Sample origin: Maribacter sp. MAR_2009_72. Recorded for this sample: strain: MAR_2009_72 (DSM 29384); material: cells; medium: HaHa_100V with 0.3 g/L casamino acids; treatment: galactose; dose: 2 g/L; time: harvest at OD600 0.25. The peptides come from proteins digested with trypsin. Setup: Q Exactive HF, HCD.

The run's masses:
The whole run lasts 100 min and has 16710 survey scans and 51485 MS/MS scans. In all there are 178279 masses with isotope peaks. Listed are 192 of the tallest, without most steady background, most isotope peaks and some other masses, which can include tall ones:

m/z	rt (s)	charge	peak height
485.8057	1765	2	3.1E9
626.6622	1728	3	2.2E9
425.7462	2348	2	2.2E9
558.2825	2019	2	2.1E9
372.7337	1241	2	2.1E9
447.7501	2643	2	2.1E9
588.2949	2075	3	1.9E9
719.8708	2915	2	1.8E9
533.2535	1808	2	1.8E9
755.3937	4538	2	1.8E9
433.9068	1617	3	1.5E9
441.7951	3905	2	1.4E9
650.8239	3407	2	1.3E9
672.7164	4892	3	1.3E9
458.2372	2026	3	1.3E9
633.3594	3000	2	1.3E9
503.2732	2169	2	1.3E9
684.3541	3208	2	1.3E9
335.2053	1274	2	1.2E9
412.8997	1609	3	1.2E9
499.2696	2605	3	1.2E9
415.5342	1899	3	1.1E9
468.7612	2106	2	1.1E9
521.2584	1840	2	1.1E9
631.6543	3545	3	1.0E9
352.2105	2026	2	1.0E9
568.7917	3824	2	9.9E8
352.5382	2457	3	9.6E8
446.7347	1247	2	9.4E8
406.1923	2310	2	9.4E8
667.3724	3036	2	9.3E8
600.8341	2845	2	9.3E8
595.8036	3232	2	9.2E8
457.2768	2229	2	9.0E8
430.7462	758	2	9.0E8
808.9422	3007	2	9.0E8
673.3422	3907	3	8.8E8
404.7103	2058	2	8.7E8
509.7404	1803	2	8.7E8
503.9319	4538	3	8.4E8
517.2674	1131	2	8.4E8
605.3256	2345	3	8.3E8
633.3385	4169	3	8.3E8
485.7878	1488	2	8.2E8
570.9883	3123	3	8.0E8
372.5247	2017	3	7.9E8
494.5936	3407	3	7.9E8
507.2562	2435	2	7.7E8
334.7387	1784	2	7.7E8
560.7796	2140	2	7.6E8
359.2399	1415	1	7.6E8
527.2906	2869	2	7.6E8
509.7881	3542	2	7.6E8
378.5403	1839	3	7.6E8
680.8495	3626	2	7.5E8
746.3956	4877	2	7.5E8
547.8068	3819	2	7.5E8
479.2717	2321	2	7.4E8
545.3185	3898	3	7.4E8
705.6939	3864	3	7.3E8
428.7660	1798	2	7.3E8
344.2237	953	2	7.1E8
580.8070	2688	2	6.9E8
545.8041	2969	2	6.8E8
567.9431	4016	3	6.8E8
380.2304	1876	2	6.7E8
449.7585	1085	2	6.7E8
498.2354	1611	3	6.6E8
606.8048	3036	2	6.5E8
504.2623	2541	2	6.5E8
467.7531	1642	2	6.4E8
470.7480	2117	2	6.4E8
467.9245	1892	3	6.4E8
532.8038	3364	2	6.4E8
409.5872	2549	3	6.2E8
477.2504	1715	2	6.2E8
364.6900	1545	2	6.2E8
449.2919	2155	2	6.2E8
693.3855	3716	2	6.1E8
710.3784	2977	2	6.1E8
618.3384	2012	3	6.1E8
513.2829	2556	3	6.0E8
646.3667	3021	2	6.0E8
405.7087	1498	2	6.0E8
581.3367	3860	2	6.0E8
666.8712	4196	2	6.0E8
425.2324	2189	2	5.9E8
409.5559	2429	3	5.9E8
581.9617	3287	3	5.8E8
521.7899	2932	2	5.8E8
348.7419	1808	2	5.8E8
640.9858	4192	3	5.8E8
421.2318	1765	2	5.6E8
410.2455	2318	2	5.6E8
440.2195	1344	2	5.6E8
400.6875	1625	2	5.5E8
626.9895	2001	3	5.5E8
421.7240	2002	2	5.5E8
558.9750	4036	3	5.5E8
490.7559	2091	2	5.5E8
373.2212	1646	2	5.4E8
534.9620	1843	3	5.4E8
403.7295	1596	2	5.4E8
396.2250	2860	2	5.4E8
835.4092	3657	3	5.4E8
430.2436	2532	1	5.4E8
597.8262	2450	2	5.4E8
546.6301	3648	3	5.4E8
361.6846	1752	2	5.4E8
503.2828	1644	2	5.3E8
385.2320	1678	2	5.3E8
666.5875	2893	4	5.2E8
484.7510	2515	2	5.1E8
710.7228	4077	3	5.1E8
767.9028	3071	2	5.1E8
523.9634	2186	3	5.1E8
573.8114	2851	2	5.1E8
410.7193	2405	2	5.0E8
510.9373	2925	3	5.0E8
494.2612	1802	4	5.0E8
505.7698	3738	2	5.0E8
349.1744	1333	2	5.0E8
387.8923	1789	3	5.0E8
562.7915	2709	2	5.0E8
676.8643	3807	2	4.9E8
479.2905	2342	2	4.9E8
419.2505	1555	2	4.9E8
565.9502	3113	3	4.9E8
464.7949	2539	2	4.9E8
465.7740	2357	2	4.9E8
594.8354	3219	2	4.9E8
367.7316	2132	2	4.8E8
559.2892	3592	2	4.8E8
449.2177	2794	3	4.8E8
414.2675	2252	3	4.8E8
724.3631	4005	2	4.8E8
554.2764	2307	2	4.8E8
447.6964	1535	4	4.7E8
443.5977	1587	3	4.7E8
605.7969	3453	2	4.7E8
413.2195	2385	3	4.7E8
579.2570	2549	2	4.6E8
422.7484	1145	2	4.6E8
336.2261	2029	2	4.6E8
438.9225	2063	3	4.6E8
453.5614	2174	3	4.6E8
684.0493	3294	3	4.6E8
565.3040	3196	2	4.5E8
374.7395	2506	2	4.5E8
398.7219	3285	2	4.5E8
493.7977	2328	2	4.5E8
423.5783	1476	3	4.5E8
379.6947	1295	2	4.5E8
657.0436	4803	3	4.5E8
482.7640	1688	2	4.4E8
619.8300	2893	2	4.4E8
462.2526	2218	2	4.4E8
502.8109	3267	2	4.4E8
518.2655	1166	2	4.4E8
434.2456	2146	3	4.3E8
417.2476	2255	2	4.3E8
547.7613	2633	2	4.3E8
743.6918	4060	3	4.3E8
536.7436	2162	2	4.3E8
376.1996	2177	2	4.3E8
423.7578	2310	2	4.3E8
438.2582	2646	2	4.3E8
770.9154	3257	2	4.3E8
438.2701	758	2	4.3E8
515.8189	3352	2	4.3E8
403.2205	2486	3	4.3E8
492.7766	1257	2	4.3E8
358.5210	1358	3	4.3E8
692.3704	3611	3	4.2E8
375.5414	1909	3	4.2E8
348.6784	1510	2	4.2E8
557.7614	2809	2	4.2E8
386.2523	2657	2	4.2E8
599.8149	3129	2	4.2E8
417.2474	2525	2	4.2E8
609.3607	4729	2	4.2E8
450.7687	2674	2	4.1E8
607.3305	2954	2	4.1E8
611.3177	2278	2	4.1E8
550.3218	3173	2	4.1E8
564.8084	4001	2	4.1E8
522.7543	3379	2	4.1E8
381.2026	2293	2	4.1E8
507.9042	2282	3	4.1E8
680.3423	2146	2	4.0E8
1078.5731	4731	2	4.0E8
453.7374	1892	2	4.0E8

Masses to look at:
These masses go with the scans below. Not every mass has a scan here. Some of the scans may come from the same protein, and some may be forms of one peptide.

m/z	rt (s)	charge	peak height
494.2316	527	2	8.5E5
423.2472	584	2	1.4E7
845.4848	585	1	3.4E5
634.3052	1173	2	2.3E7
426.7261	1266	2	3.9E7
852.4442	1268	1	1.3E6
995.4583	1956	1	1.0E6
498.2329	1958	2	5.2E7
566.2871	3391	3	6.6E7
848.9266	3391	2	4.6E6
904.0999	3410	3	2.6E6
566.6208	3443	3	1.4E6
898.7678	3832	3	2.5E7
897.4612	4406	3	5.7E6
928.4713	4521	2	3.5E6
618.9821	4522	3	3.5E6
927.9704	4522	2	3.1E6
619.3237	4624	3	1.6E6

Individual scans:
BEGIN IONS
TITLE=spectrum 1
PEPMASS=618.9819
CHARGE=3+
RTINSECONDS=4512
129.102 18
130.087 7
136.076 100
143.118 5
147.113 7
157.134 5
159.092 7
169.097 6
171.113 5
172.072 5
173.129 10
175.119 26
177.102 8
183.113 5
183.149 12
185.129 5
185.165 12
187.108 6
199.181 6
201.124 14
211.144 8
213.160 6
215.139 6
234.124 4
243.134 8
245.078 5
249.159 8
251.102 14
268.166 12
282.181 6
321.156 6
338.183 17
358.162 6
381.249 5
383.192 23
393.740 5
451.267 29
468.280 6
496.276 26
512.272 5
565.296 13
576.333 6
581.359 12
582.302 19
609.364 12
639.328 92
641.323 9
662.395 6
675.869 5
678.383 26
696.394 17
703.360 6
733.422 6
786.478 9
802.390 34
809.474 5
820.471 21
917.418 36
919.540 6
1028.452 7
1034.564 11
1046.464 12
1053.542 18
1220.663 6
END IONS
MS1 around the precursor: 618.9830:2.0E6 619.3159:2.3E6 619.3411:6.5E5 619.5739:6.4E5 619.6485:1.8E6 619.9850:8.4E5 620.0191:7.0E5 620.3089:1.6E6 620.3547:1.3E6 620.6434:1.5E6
Fragment ions: imm Y 136.08; internal AV-CO 143.12; internal PA 169.10; internal AV 171.11; internal IS-CO 173.13; y(1) 175.12; internal IS-H2O 183.11; a(2) 183.15; internal IS 201.12; b(2) 211.14; internal LE-CO 215.14; internal LE 243.13; internal ED 245.08; internal PAV 268.17; b(3) 282.18; y(2)-NH3 321.16; y(2) 338.18; internal LED 358.16; b(4) 381.25; internal PAVD 383.19; y(3) 451.27; a(5) 468.28; b(5) 496.28; y(4) 582.30; b(6) 609.36; y(5) 639.33; b(7)-H2O 678.38; b(7) 696.39; y(6) 802.39; b(8) 809.47; y(7) 917.42; y(8)-H2O 1028.45; y(8) 1046.46; b(10) 1053.54
Putative IDs:
1. IPAVDISLEDYGMLYR 99%
Source protein: Carboxypeptidase Q (SAMN05192545_3094, A0ABY0UVB2, Maribacter dokdonensis)

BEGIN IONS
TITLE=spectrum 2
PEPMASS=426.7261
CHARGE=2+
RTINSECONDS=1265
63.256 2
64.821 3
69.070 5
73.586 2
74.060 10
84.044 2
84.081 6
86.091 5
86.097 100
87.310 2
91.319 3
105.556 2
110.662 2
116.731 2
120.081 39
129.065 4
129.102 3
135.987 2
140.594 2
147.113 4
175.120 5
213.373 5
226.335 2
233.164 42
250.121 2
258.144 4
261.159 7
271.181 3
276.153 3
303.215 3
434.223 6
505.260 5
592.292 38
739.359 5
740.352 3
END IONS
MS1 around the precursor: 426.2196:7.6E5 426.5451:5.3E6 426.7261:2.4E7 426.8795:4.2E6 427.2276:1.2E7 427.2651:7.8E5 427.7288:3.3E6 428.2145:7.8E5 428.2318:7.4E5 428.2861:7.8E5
Fragment ions: imm T 74.06; imm E-H2O 84.04; imm K-NH3 84.08; imm L/I 86.10; imm F 120.08; internal AG 129.07; y(1)-H2O 129.10; y(1) 147.11; a(2) 233.16; y(2)-H2O 258.14; b(2) 261.16; y(2) 276.15; y(4) 434.22; y(5) 505.26; y(6) 592.29; y(7) 739.36
Putative IDs:
1. IFSAGTEK 99%
Source protein: Carboxypeptidase Q (SAMN05192545_3094, A0ABY0UVB2, Maribacter dokdonensis)

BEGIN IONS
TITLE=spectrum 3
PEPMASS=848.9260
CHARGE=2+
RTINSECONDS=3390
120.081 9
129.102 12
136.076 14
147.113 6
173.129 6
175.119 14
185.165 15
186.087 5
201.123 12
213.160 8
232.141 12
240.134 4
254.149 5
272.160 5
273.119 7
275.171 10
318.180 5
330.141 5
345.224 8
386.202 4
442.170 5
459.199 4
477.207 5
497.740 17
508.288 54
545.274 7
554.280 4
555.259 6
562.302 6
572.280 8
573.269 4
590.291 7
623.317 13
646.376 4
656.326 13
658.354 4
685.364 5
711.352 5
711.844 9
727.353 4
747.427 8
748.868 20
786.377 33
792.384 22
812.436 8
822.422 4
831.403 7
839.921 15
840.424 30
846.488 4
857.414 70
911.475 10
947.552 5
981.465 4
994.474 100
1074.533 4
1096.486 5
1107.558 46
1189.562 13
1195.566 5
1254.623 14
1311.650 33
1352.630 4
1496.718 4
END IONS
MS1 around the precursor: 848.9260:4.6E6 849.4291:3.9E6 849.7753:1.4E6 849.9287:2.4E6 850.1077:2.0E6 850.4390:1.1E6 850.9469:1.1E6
Fragment ions: imm F 120.08; imm Y 136.08; a(2) 173.13; y(1) 175.12; internal GQ 186.09; b(2) 201.12; y(2) 232.14; b(3)-H2O 240.13; internal SGQ 273.12; internal GFL 318.18; internal SGQG 330.14; y(3) 345.22; b(4) 386.20; y(8)(2+) 497.74; y(4) 508.29; y(9)-H2O(2+) 545.27; y(9)(2+) 554.28; a(6) 562.30; b(6)-H2O 572.28; b(6)-NH3 573.27; b(6) 590.29; y(5) 623.32; y(11)(2+) 656.33; b(7)-H2O 685.36; y(12)-H2O(2+) 711.35; y(12)-NH3(2+) 711.84; y(13)(2+) 748.87; y(6) 786.38; y(14)(2+) 792.38; b(8)-H2O 822.42; parent-H2O(2+) 839.92; parent-H2O(2+)+i 840.42; y(7) 857.41; b(9) 911.48; y(8) 994.47; b(10) 1074.53; y(9) 1107.56; b(11) 1189.56; y(10) 1254.62; y(11) 1311.65; b(12) 1352.63; y(13) 1496.72
Putative IDs:
1. LSGQGFLHAYDYLGR 99%
Source protein: Carboxypeptidase Q (SAMN05192545_3094, A0ABY0UVB2, Maribacter dokdonensis)

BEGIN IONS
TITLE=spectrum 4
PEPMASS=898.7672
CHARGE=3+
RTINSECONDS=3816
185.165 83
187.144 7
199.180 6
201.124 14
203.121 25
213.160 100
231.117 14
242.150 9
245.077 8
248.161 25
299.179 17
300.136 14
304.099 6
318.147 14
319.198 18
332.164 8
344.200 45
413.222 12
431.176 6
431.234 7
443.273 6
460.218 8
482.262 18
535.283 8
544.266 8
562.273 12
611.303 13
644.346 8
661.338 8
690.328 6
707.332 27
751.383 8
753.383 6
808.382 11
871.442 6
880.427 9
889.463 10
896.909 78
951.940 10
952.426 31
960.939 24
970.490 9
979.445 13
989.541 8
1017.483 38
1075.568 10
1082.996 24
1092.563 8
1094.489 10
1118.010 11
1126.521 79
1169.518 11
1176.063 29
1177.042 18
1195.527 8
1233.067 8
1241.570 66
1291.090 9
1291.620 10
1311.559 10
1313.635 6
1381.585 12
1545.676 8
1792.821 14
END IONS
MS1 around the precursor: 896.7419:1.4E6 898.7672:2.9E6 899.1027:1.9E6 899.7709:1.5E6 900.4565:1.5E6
Fragment ions: a(2) 185.17; internal VM-CO 203.12; b(2) 213.16; internal VM 231.12; internal LQ 242.15; internal DE 245.08; y(2) 248.16; internal MVS-H2O 300.14; internal MVS 318.15; y(3) 319.20; internal SML 332.16; b(3) 344.20; internal VSML 431.23; b(4) 443.27; y(4) 482.26; y(5) 611.30; b(6) 661.34; y(15)(2+) 896.91; y(16)-H2O(2+) 951.94; y(16)-NH3(2+) 952.43; y(16)(2+) 960.94; y(17)(2+) 1017.48; y(18)(2+) 1083.00; y(19)-NH3(2+) 1118.01; y(19)(2+) 1126.52; y(9) 1169.52; y(20)(2+) 1176.06; y(21)-NH3(2+) 1233.07; y(21)(2+) 1241.57; y(22)(2+) 1291.09; y(11) 1381.59; y(15) 1792.82
Putative IDs:
1. IVMVSMLQPTGRPDENWEEYATK 99%
Source protein: Carboxypeptidase Q (SAMN05192545_3094, A0ABY0UVB2, Maribacter dokdonensis)

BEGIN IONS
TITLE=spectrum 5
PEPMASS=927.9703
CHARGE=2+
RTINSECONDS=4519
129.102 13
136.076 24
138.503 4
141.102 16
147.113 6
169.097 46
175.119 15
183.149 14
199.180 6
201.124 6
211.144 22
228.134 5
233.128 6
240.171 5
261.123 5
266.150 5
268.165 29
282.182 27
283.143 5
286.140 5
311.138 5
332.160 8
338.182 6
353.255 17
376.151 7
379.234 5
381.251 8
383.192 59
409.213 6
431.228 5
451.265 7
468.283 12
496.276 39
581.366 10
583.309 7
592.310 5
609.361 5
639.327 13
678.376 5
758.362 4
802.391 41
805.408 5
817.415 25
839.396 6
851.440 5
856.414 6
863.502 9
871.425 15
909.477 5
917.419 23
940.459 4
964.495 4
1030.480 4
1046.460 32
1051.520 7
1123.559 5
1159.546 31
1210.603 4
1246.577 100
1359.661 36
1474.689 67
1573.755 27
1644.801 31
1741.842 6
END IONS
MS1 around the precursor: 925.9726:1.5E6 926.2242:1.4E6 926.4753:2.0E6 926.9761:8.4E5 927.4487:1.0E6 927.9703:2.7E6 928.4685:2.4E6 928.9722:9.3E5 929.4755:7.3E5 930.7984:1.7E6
Same neutral mass as scan 1, at another charge and at about the same time. Recurring here: scan 1's b(6), y(1), y(2), y(3), y(5), y(6), y(7) and y(8).
Fragment ions: imm Y 136.08; internal PA-CO 141.10; internal PA 169.10; y(1) 175.12; a(2) 183.15; internal IS 201.12; b(2) 211.14; internal PAV 268.17; b(3) 282.18; internal AVD 286.14; y(2) 338.18; a(4) 353.26; b(4) 381.25; internal PAVD 383.19; y(3) 451.27; a(5) 468.28; b(5) 496.28; a(6) 581.37; internal PAVDIS 583.31; b(6) 609.36; y(5) 639.33; b(7)-H2O 678.38; y(6) 802.39; y(15)(2+) 871.43; y(7) 917.42; y(8) 1046.46; y(9) 1159.55; y(10) 1246.58; y(11) 1359.66; y(12) 1474.69; y(13) 1573.76; y(14) 1644.80; y(15) 1741.84
Putative IDs:
1. IPAVDISLEDYGMLYR 99%
Source protein: Carboxypeptidase Q (SAMN05192545_3094, A0ABY0UVB2, Maribacter dokdonensis)

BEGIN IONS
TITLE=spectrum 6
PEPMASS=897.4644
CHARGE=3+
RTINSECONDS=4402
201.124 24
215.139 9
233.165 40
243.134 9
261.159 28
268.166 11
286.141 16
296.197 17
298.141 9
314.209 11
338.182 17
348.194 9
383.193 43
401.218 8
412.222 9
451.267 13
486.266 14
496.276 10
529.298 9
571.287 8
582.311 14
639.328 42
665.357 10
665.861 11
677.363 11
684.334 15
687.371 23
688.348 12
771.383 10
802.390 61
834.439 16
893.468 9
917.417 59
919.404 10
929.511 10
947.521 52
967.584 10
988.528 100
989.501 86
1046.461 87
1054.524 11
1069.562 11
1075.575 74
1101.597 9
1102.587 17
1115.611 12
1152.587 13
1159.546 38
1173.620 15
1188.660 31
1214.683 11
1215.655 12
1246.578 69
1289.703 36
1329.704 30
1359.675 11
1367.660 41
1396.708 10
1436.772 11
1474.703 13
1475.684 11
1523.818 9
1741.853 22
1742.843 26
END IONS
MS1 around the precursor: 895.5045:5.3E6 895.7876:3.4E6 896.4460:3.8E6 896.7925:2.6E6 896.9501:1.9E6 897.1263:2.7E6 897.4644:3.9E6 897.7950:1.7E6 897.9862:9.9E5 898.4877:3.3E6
Fragment ions: internal IS 201.12; internal LE-CO 215.14; a(2) 233.17; internal LE 243.13; b(2) 261.16; internal PAV 268.17; internal AVD 286.14; internal ISL-H2O 296.20; internal ISL 314.21; y(2) 338.18; b(3) 348.19; internal PAVD 383.19; b(4)-H2O 401.22; y(3) 451.27; internal PAVDI 496.28; y(4) 582.31; y(5) 639.33; b(13)(2+) 665.36; b(13)(2+)+i 665.86; y(6) 802.39; b(8) 834.44; y(7) 917.42; b(9)-H2O 929.51; b(9) 947.52; y(8) 1046.46; b(11) 1115.61; y(9) 1159.55; b(12) 1214.68; y(10) 1246.58; b(13) 1329.70; y(11) 1359.68; y(12) 1474.70; y(15) 1741.85; y(15)+i 1742.84
Putative IDs:
1. IFSAGTEKIPAVDISLEDYGMLYR at M+2 99%
Source protein: Carboxypeptidase Q (SAMN05192545_3094, A0ABY0UVB2, Maribacter dokdonensis)

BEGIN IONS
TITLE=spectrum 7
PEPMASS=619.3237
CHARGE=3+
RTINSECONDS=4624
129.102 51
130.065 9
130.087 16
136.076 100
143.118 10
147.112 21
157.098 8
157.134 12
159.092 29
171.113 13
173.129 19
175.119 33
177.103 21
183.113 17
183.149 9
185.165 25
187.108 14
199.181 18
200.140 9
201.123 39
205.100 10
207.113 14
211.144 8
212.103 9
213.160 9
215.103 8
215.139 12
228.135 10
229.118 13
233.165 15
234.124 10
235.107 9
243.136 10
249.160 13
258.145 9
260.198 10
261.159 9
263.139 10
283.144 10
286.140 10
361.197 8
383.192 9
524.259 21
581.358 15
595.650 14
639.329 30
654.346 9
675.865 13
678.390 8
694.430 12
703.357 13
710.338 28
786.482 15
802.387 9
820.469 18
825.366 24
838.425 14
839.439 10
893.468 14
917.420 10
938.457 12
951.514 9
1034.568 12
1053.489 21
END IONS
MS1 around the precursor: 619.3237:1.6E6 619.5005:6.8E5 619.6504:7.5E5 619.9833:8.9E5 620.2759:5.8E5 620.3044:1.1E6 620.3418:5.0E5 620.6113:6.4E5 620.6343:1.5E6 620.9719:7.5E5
Fragment ions: imm Y 136.08; y(1) 175.12; a(2) 183.15; b(2) 211.14; y(4)-NH3(2+) 283.14; internal AVD 286.14; internal PAVD 383.19; y(5) 639.33; y(6) 802.39; y(7) 917.42
Putative IDs:
1. IPAVDISLEDYGMLYR at M+1 70%
Source protein: Carboxypeptidase Q (SAMN05192545_3094, A0ABY0UVB2, Maribacter dokdonensis), if the peptide is right

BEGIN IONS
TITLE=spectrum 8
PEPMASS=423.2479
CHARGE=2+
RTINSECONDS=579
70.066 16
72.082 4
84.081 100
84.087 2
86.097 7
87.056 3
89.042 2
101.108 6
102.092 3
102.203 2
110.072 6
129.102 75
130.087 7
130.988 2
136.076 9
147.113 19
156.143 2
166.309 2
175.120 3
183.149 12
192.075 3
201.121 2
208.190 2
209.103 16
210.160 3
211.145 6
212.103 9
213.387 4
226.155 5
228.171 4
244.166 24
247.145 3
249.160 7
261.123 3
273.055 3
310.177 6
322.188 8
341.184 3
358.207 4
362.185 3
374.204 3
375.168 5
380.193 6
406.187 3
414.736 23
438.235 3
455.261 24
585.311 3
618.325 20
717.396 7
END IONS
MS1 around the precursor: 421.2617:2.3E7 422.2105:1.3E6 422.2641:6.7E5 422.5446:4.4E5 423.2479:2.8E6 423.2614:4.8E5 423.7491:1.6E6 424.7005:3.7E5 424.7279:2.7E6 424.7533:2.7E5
Fragment ions: imm P 70.07; imm V 72.08; imm K-NH3 84.08; imm N 87.06; a(1) 101.11; y(1)-H2O 129.10; y(1)-NH3 130.09; imm Y 136.08; y(1) 147.11; b(2)-H2O 210.16; b(2)-NH3 211.15; y(2)-H2O 226.16; b(2) 228.17; y(2) 244.17; y(3)-NH3 341.18; y(3) 358.21; b(3)-NH3 374.20; internal YPN 375.17; parent-NH3(2+) 414.74; y(4)-NH3 438.24; y(4) 455.26; y(5) 618.33; y(6) 717.40
Putative IDs:
1. KVYPNPK 99%
Source protein: Carboxypeptidase Q (SAMN05192545_3094, A0ABY0UVB2, Maribacter dokdonensis)

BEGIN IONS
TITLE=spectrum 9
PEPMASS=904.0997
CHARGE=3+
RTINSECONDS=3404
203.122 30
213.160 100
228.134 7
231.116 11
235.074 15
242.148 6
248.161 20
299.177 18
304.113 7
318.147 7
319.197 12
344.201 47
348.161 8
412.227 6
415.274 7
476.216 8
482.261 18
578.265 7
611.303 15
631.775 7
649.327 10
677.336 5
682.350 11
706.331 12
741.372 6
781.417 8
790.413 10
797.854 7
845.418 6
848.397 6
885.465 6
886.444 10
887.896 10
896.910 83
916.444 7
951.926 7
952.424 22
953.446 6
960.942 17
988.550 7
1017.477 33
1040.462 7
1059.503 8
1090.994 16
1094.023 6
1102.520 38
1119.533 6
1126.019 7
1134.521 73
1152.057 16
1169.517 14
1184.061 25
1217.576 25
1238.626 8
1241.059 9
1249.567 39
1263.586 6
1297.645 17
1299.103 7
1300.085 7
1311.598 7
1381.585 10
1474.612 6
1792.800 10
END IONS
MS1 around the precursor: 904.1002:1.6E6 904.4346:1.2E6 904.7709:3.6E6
Relative to scan 4, this peptide measures about 16.00 Da heavier. The peaks in common include scan 4's y(4), y(5), y(9), y(11), y(15), y(15)(2+), y(16)(2+) and y(17)(2+). Shifted by that mass, divided by the ion's charge: that scan's b(6) to 677.34, y(18)(2+) to 1090.99, y(19)(2+) to 1134.52, y(20)(2+) to 1184.06, y(21)(2+) to 1249.57.
Fragment ions: internal VM-CO 203.12; b(2) 213.16; internal VM 231.12; internal SM[Oxidation] 235.07; internal LQ 242.15; y(2) 248.16; internal MVS 318.15; y(3) 319.20; b(3) 344.20; internal SM[Oxidation]L 348.16; internal PTGR 412.23; internal SM[Oxidation]LQ 476.22; y(4) 482.26; y(5) 611.30; b(6) 677.34; b(7) 790.41; y(13)(2+) 797.85; y(14)(2+) 848.40; y(15)-H2O(2+) 887.90; y(15)(2+) 896.91; y(16)-H2O(2+) 951.93; y(16)-NH3(2+) 952.42; y(16)(2+) 960.94; y(17)(2+) 1017.48; y(8) 1040.46; y(18)(2+) 1090.99; y(19)-CH4SO(2+) 1102.52; y(19)-NH3(2+) 1126.02; y(19)(2+) 1134.52; y(20)-CH4SO(2+) 1152.06; y(9) 1169.52; y(20)(2+) 1184.06; y(21)-CH4SO(2+) 1217.58; y(21)-NH3(2+) 1241.06; y(21)(2+) 1249.57; y(22)(2+) 1299.10; y(11) 1381.59; y(15) 1792.80
Putative IDs:
1. IVMVSM[Oxidation]LQPTGRPDENWEEYATK 99%
Source protein: Carboxypeptidase Q (SAMN05192545_3094, A0ABY0UVB2, Maribacter dokdonensis)

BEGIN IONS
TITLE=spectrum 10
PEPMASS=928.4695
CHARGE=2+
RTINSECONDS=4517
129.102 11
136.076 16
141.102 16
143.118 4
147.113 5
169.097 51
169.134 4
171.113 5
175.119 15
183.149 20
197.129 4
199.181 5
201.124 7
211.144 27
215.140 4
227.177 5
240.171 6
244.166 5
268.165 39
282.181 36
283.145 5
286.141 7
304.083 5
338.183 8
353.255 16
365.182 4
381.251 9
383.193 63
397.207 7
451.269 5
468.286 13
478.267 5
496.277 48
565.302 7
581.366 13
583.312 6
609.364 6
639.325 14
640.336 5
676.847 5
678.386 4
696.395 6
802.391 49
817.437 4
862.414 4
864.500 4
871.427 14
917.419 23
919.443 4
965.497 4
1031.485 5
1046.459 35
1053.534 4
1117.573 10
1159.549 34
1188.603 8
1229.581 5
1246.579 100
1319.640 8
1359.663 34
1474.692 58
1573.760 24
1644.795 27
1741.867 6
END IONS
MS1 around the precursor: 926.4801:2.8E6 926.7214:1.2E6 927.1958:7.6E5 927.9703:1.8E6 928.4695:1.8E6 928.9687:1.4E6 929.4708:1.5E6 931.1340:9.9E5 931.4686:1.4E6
Fragment ions: imm Y 136.08; internal PA-CO 141.10; internal AV-CO 143.12; internal PA 169.10; internal AV 171.11; y(1) 175.12; a(2) 183.15; internal IS 201.12; b(2) 211.14; internal PAV 268.17; b(3) 282.18; internal AVD 286.14; y(2) 338.18; a(4) 353.26; b(4) 381.25; internal PAVD 383.19; y(3) 451.27; a(5) 468.29; b(5)-H2O 478.27; b(5) 496.28; a(6) 581.37; internal PAVDIS 583.31; b(6) 609.36; y(5) 639.33; b(7)-H2O 678.39; b(7) 696.40; y(6) 802.39; y(15)-H2O(2+) 862.41; y(15)(2+) 871.43; y(7) 917.42; y(8) 1046.46; y(9) 1159.55; y(10) 1246.58; y(11) 1359.66; y(12) 1474.69; y(13) 1573.76; y(14) 1644.80; y(15) 1741.87
Putative IDs:
1. IPAVDISLEDYGMLYR at M+1 99%
Source protein: Carboxypeptidase Q (SAMN05192545_3094, A0ABY0UVB2, Maribacter dokdonensis)

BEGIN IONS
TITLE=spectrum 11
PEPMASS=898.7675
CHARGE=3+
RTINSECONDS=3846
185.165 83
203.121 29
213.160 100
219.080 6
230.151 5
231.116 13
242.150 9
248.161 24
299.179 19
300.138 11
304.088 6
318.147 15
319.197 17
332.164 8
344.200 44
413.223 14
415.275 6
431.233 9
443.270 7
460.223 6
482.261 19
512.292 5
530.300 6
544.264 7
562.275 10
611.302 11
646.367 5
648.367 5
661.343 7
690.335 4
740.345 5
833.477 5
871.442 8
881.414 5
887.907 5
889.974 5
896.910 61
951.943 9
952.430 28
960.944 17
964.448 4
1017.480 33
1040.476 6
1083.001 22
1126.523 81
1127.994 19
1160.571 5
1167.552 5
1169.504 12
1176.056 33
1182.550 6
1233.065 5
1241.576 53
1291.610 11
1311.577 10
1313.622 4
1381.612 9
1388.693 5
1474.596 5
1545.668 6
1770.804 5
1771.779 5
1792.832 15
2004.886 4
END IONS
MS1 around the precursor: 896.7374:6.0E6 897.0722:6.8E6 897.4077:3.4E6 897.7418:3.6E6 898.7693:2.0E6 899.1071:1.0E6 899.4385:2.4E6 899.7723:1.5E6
Same precursor as scan 4. The peaks in common include that scan's y(15), y(15)(2+), y(16)(2+), y(17)(2+), y(18)(2+), y(19)(2+), y(20)(2+) and y(21)(2+).
Fragment ions: a(2) 185.17; internal VM-CO 203.12; b(2) 213.16; internal SM 219.08; y(2)-H2O 230.15; internal VM 231.12; internal LQ 242.15; y(2) 248.16; internal MVS-H2O 300.14; internal MVS 318.15; y(3) 319.20; internal SML 332.16; b(3) 344.20; a(4) 415.28; internal VSML 431.23; b(4) 443.27; internal SMLQ 460.22; y(4) 482.26; b(5)-H2O 512.29; b(5) 530.30; y(5) 611.30; b(6) 661.34; y(6) 740.35; y(15)-H2O(2+) 887.91; y(15)(2+) 896.91; y(16)-H2O(2+) 951.94; y(16)-NH3(2+) 952.43; y(16)(2+) 960.94; y(17)(2+) 1017.48; y(8) 1040.48; y(18)(2+) 1083.00; y(19)(2+) 1126.52; y(20)-NH3(2+) 1167.55; y(9) 1169.50; y(20)(2+) 1176.06; y(21)-NH3(2+) 1233.07; y(21)(2+) 1241.58; y(11) 1381.61; y(15) 1792.83
Putative IDs:
1. IVMVSMLQPTGRPDENWEEYATK 99%
Source protein: Carboxypeptidase Q (SAMN05192545_3094, A0ABY0UVB2, Maribacter dokdonensis)

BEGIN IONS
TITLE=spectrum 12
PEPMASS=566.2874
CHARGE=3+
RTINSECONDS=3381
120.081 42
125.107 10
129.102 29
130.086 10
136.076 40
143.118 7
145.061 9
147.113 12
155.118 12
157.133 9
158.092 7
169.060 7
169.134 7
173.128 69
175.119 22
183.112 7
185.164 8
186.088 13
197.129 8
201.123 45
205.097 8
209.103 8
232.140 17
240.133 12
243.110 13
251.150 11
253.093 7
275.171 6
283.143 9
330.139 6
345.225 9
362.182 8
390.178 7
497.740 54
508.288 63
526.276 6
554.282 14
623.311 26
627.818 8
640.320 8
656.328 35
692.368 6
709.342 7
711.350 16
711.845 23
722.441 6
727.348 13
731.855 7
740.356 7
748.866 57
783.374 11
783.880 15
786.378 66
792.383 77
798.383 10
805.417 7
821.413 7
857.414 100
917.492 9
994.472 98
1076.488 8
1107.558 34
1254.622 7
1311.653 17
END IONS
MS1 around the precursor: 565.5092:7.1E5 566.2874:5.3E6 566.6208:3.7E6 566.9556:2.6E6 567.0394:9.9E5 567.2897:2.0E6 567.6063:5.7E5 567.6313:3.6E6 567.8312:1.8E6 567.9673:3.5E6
The same neutral mass as scan 3, in a different charge state and at about the same time. The peaks in common include scan 3's y(8)(2+), y(9), y(9)(2+), y(10), y(11), y(11)(2+), y(13)(2+) and y(14)(2+).
Fragment ions: imm F 120.08; imm Y 136.08; internal SG 145.06; y(1)-NH3 158.09; a(2) 173.13; y(1) 175.12; b(2)-H2O 183.11; internal GQ 186.09; b(2) 201.12; internal GF 205.10; internal HA 209.10; y(2) 232.14; b(3)-H2O 240.13; internal GQG 243.11; internal LH 251.15; internal SGQG 330.14; y(3) 345.23; internal GQGF 390.18; y(8)(2+) 497.74; y(4) 508.29; y(9)(2+) 554.28; y(5) 623.31; y(10)(2+) 627.82; y(11)(2+) 656.33; y(12)-H2O(2+) 711.35; y(12)-NH3(2+) 711.85; y(13)-NH3(2+) 740.36; y(13)(2+) 748.87; y(14)-H2O(2+) 783.37; y(14)-H2O(2+)+i 783.88; y(6) 786.38; y(14)(2+) 792.38; y(7) 857.41; y(8) 994.47; y(9) 1107.56; y(10) 1254.62; y(11) 1311.65
Putative IDs:
1. LSGQGFLHAYDYLGR 99%
Source protein: Carboxypeptidase Q (SAMN05192545_3094, A0ABY0UVB2, Maribacter dokdonensis)

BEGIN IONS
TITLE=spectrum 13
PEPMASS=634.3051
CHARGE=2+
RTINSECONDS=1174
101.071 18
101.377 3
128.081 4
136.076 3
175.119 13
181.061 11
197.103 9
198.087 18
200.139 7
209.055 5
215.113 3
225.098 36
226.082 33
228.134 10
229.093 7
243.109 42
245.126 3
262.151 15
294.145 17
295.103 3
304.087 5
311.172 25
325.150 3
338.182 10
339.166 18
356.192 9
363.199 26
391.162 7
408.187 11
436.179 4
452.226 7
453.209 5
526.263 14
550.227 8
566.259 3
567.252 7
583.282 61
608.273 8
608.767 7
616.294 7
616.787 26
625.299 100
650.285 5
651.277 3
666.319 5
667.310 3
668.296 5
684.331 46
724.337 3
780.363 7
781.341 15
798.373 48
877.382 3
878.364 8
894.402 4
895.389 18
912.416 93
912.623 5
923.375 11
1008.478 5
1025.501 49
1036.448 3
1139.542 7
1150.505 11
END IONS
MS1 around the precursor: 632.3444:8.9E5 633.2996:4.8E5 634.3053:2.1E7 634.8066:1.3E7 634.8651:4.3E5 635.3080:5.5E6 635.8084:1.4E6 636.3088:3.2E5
Fragment ions: a(1) 101.07; imm Y 136.08; y(1) 175.12; internal NI-CO 200.14; a(2) 215.11; b(2)-H2O 225.10; b(2)-NH3 226.08; internal NI 228.13; internal NN 229.09; b(2) 243.11; y(2)-NH3 245.13; y(2) 262.15; b(3)-H2O 338.18; b(3)-NH3 339.17; b(3) 356.19; y(3) 363.20; internal NTGY 436.18; b(4)-H2O 452.23; b(4)-NH3 453.21; y(4) 526.26; b(5)-NH3 567.25; y(5) 583.28; parent-H2O(2+) 625.30; y(6)-H2O 666.32; b(6)-H2O 667.31; b(6)-NH3 668.30; y(6) 684.33; b(7)-H2O 724.34; y(7)-H2O 780.36; y(7)-NH3 781.34; y(7) 798.37; y(8)-H2O 894.40; y(8)-NH3 895.39; y(8) 912.42; y(9)-NH3 1008.48; y(9) 1025.50; y(10) 1139.54
Putative IDs:
1. QNINNTGYTSR 99%
Source protein: Carboxypeptidase Q (SAMN05192545_3094, A0ABY0UVB2, Maribacter dokdonensis)

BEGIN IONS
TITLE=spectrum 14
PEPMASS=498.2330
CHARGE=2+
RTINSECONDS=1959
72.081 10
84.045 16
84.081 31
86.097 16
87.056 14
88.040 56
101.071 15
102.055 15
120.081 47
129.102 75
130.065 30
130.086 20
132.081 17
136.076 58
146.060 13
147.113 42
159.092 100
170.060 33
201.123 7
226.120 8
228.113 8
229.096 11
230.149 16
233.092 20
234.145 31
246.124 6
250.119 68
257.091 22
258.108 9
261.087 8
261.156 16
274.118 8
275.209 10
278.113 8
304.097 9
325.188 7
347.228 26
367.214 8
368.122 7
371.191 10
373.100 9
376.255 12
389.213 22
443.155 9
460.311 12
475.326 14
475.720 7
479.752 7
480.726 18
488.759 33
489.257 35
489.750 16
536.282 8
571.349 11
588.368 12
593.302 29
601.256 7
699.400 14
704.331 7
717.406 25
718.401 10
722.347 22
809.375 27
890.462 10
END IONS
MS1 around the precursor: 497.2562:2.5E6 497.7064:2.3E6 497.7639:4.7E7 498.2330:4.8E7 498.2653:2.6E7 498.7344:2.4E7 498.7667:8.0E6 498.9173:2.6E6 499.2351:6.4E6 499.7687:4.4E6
Fragment ions: imm E-H2O 84.05; imm K-NH3 84.08; imm N 87.06; imm E 102.06; imm F 120.08; y(1)-H2O 129.10; y(1)-NH3 130.09; y(1) 147.11; imm W 159.09; a(2) 246.12; y(2) 261.16; b(2) 274.12; y(4) 389.21; y(5) 536.28; y(6) 593.30; y(7)-H2O 704.33; y(7) 722.35; y(8) 809.38
Putative IDs:
1. WSEGFGANK 99%
Source protein: Carboxypeptidase Q (SAMN05192545_3094, A0ABY0UVB2, Maribacter dokdonensis)

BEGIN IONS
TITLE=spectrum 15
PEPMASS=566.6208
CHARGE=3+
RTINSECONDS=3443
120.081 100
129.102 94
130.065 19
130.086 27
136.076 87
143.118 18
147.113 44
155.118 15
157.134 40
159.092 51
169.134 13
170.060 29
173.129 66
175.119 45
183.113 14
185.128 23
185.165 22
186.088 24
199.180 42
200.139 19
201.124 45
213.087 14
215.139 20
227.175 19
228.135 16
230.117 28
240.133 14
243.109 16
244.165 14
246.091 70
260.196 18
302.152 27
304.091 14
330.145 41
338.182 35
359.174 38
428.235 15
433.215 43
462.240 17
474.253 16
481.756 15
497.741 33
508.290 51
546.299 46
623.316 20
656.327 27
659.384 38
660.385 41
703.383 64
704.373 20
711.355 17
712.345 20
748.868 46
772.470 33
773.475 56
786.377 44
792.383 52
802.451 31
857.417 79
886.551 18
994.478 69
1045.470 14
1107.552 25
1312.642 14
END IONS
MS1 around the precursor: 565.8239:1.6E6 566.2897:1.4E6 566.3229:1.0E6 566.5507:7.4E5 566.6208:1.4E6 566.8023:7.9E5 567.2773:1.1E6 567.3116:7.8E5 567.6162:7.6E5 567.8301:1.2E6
Fragment ions: imm F 120.08; imm Y 136.08; a(2) 173.13; y(1) 175.12; b(2)-H2O 183.11; internal GQ 186.09; b(2) 201.12; b(3)-H2O 240.13; internal GQG 243.11; y(8)(2+) 497.74; y(4) 508.29; y(5) 623.32; y(11)(2+) 656.33; b(7) 703.38; y(12)-H2O(2+) 711.36; y(13)(2+) 748.87; y(6) 786.38; y(14)(2+) 792.38; y(7) 857.42; y(8) 994.48; y(9) 1107.55
Putative IDs:
1. LSGQGFLHAYDYLGR at M+1 99%
Source protein: Carboxypeptidase Q (SAMN05192545_3094, A0ABY0UVB2, Maribacter dokdonensis)

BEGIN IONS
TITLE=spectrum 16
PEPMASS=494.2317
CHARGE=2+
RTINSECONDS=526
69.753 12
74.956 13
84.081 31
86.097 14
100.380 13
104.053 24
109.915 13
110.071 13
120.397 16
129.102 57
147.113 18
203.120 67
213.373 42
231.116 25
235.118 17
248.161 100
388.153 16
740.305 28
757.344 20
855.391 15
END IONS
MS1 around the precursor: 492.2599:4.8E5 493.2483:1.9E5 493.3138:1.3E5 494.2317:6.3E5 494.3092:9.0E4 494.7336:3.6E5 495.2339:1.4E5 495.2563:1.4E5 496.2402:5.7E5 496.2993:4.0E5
Fragment ions: imm K-NH3 84.08; imm M 104.05; imm H 110.07; y(1)-H2O 129.10; y(1) 147.11; a(2) 203.12; b(2) 231.12; y(2) 248.16; b(7) 740.31; y(7) 757.34
Putative IDs:
1. MVEHGADTK 70%
Source protein: Carboxypeptidase Q (SAMN05192545_3094, A0ABY0UVB2, Maribacter dokdonensis), if the peptide is right

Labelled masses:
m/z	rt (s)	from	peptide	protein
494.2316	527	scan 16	MVEHGADTK (uncertain)	Carboxypeptidase Q (A0ABY0UVB2), if the peptide is right
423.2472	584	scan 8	KVYPNPK	Carboxypeptidase Q (A0ABY0UVB2)
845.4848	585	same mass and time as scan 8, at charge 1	KVYPNPK	Carboxypeptidase Q (A0ABY0UVB2)
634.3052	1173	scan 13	QNINNTGYTSR	Carboxypeptidase Q (A0ABY0UVB2)
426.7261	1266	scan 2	IFSAGTEK	Carboxypeptidase Q (A0ABY0UVB2)
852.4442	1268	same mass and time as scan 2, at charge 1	IFSAGTEK	Carboxypeptidase Q (A0ABY0UVB2)
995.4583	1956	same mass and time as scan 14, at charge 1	WSEGFGANK	Carboxypeptidase Q (A0ABY0UVB2)
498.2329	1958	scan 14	WSEGFGANK	Carboxypeptidase Q (A0ABY0UVB2)
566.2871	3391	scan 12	LSGQGFLHAYDYLGR	Carboxypeptidase Q (A0ABY0UVB2)
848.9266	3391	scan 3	LSGQGFLHAYDYLGR	Carboxypeptidase Q (A0ABY0UVB2)
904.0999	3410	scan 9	IVMVSM[Oxidation]LQPTGRPDENWEEYATK	Carboxypeptidase Q (A0ABY0UVB2)
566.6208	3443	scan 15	LSGQGFLHAYDYLGR at M+1	Carboxypeptidase Q (A0ABY0UVB2)
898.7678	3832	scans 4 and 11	IVMVSMLQPTGRPDENWEEYATK	Carboxypeptidase Q (A0ABY0UVB2)
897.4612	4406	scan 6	IFSAGTEKIPAVDISLEDYGMLYR at M+2	Carboxypeptidase Q (A0ABY0UVB2)
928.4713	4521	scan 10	IPAVDISLEDYGMLYR at M+1	Carboxypeptidase Q (A0ABY0UVB2)
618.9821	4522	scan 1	IPAVDISLEDYGMLYR	Carboxypeptidase Q (A0ABY0UVB2)
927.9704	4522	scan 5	IPAVDISLEDYGMLYR	Carboxypeptidase Q (A0ABY0UVB2)
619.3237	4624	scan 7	IPAVDISLEDYGMLYR at M+1 (uncertain)	Carboxypeptidase Q (A0ABY0UVB2), if the peptide is right

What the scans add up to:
- Scans 1, 2, 3, 4, 5, 6, 8, 9, 10, 11, 12, 13, 14 and 15: 8 peptides of Carboxypeptidase Q (SAMN05192545_3094, A0ABY0UVB2, Maribacter dokdonensis). These scans cover residues 149-171, 190-200, 219-251, 326-332 and 380-394 of its 515 residues. Scans 7 and 16 may belong here too.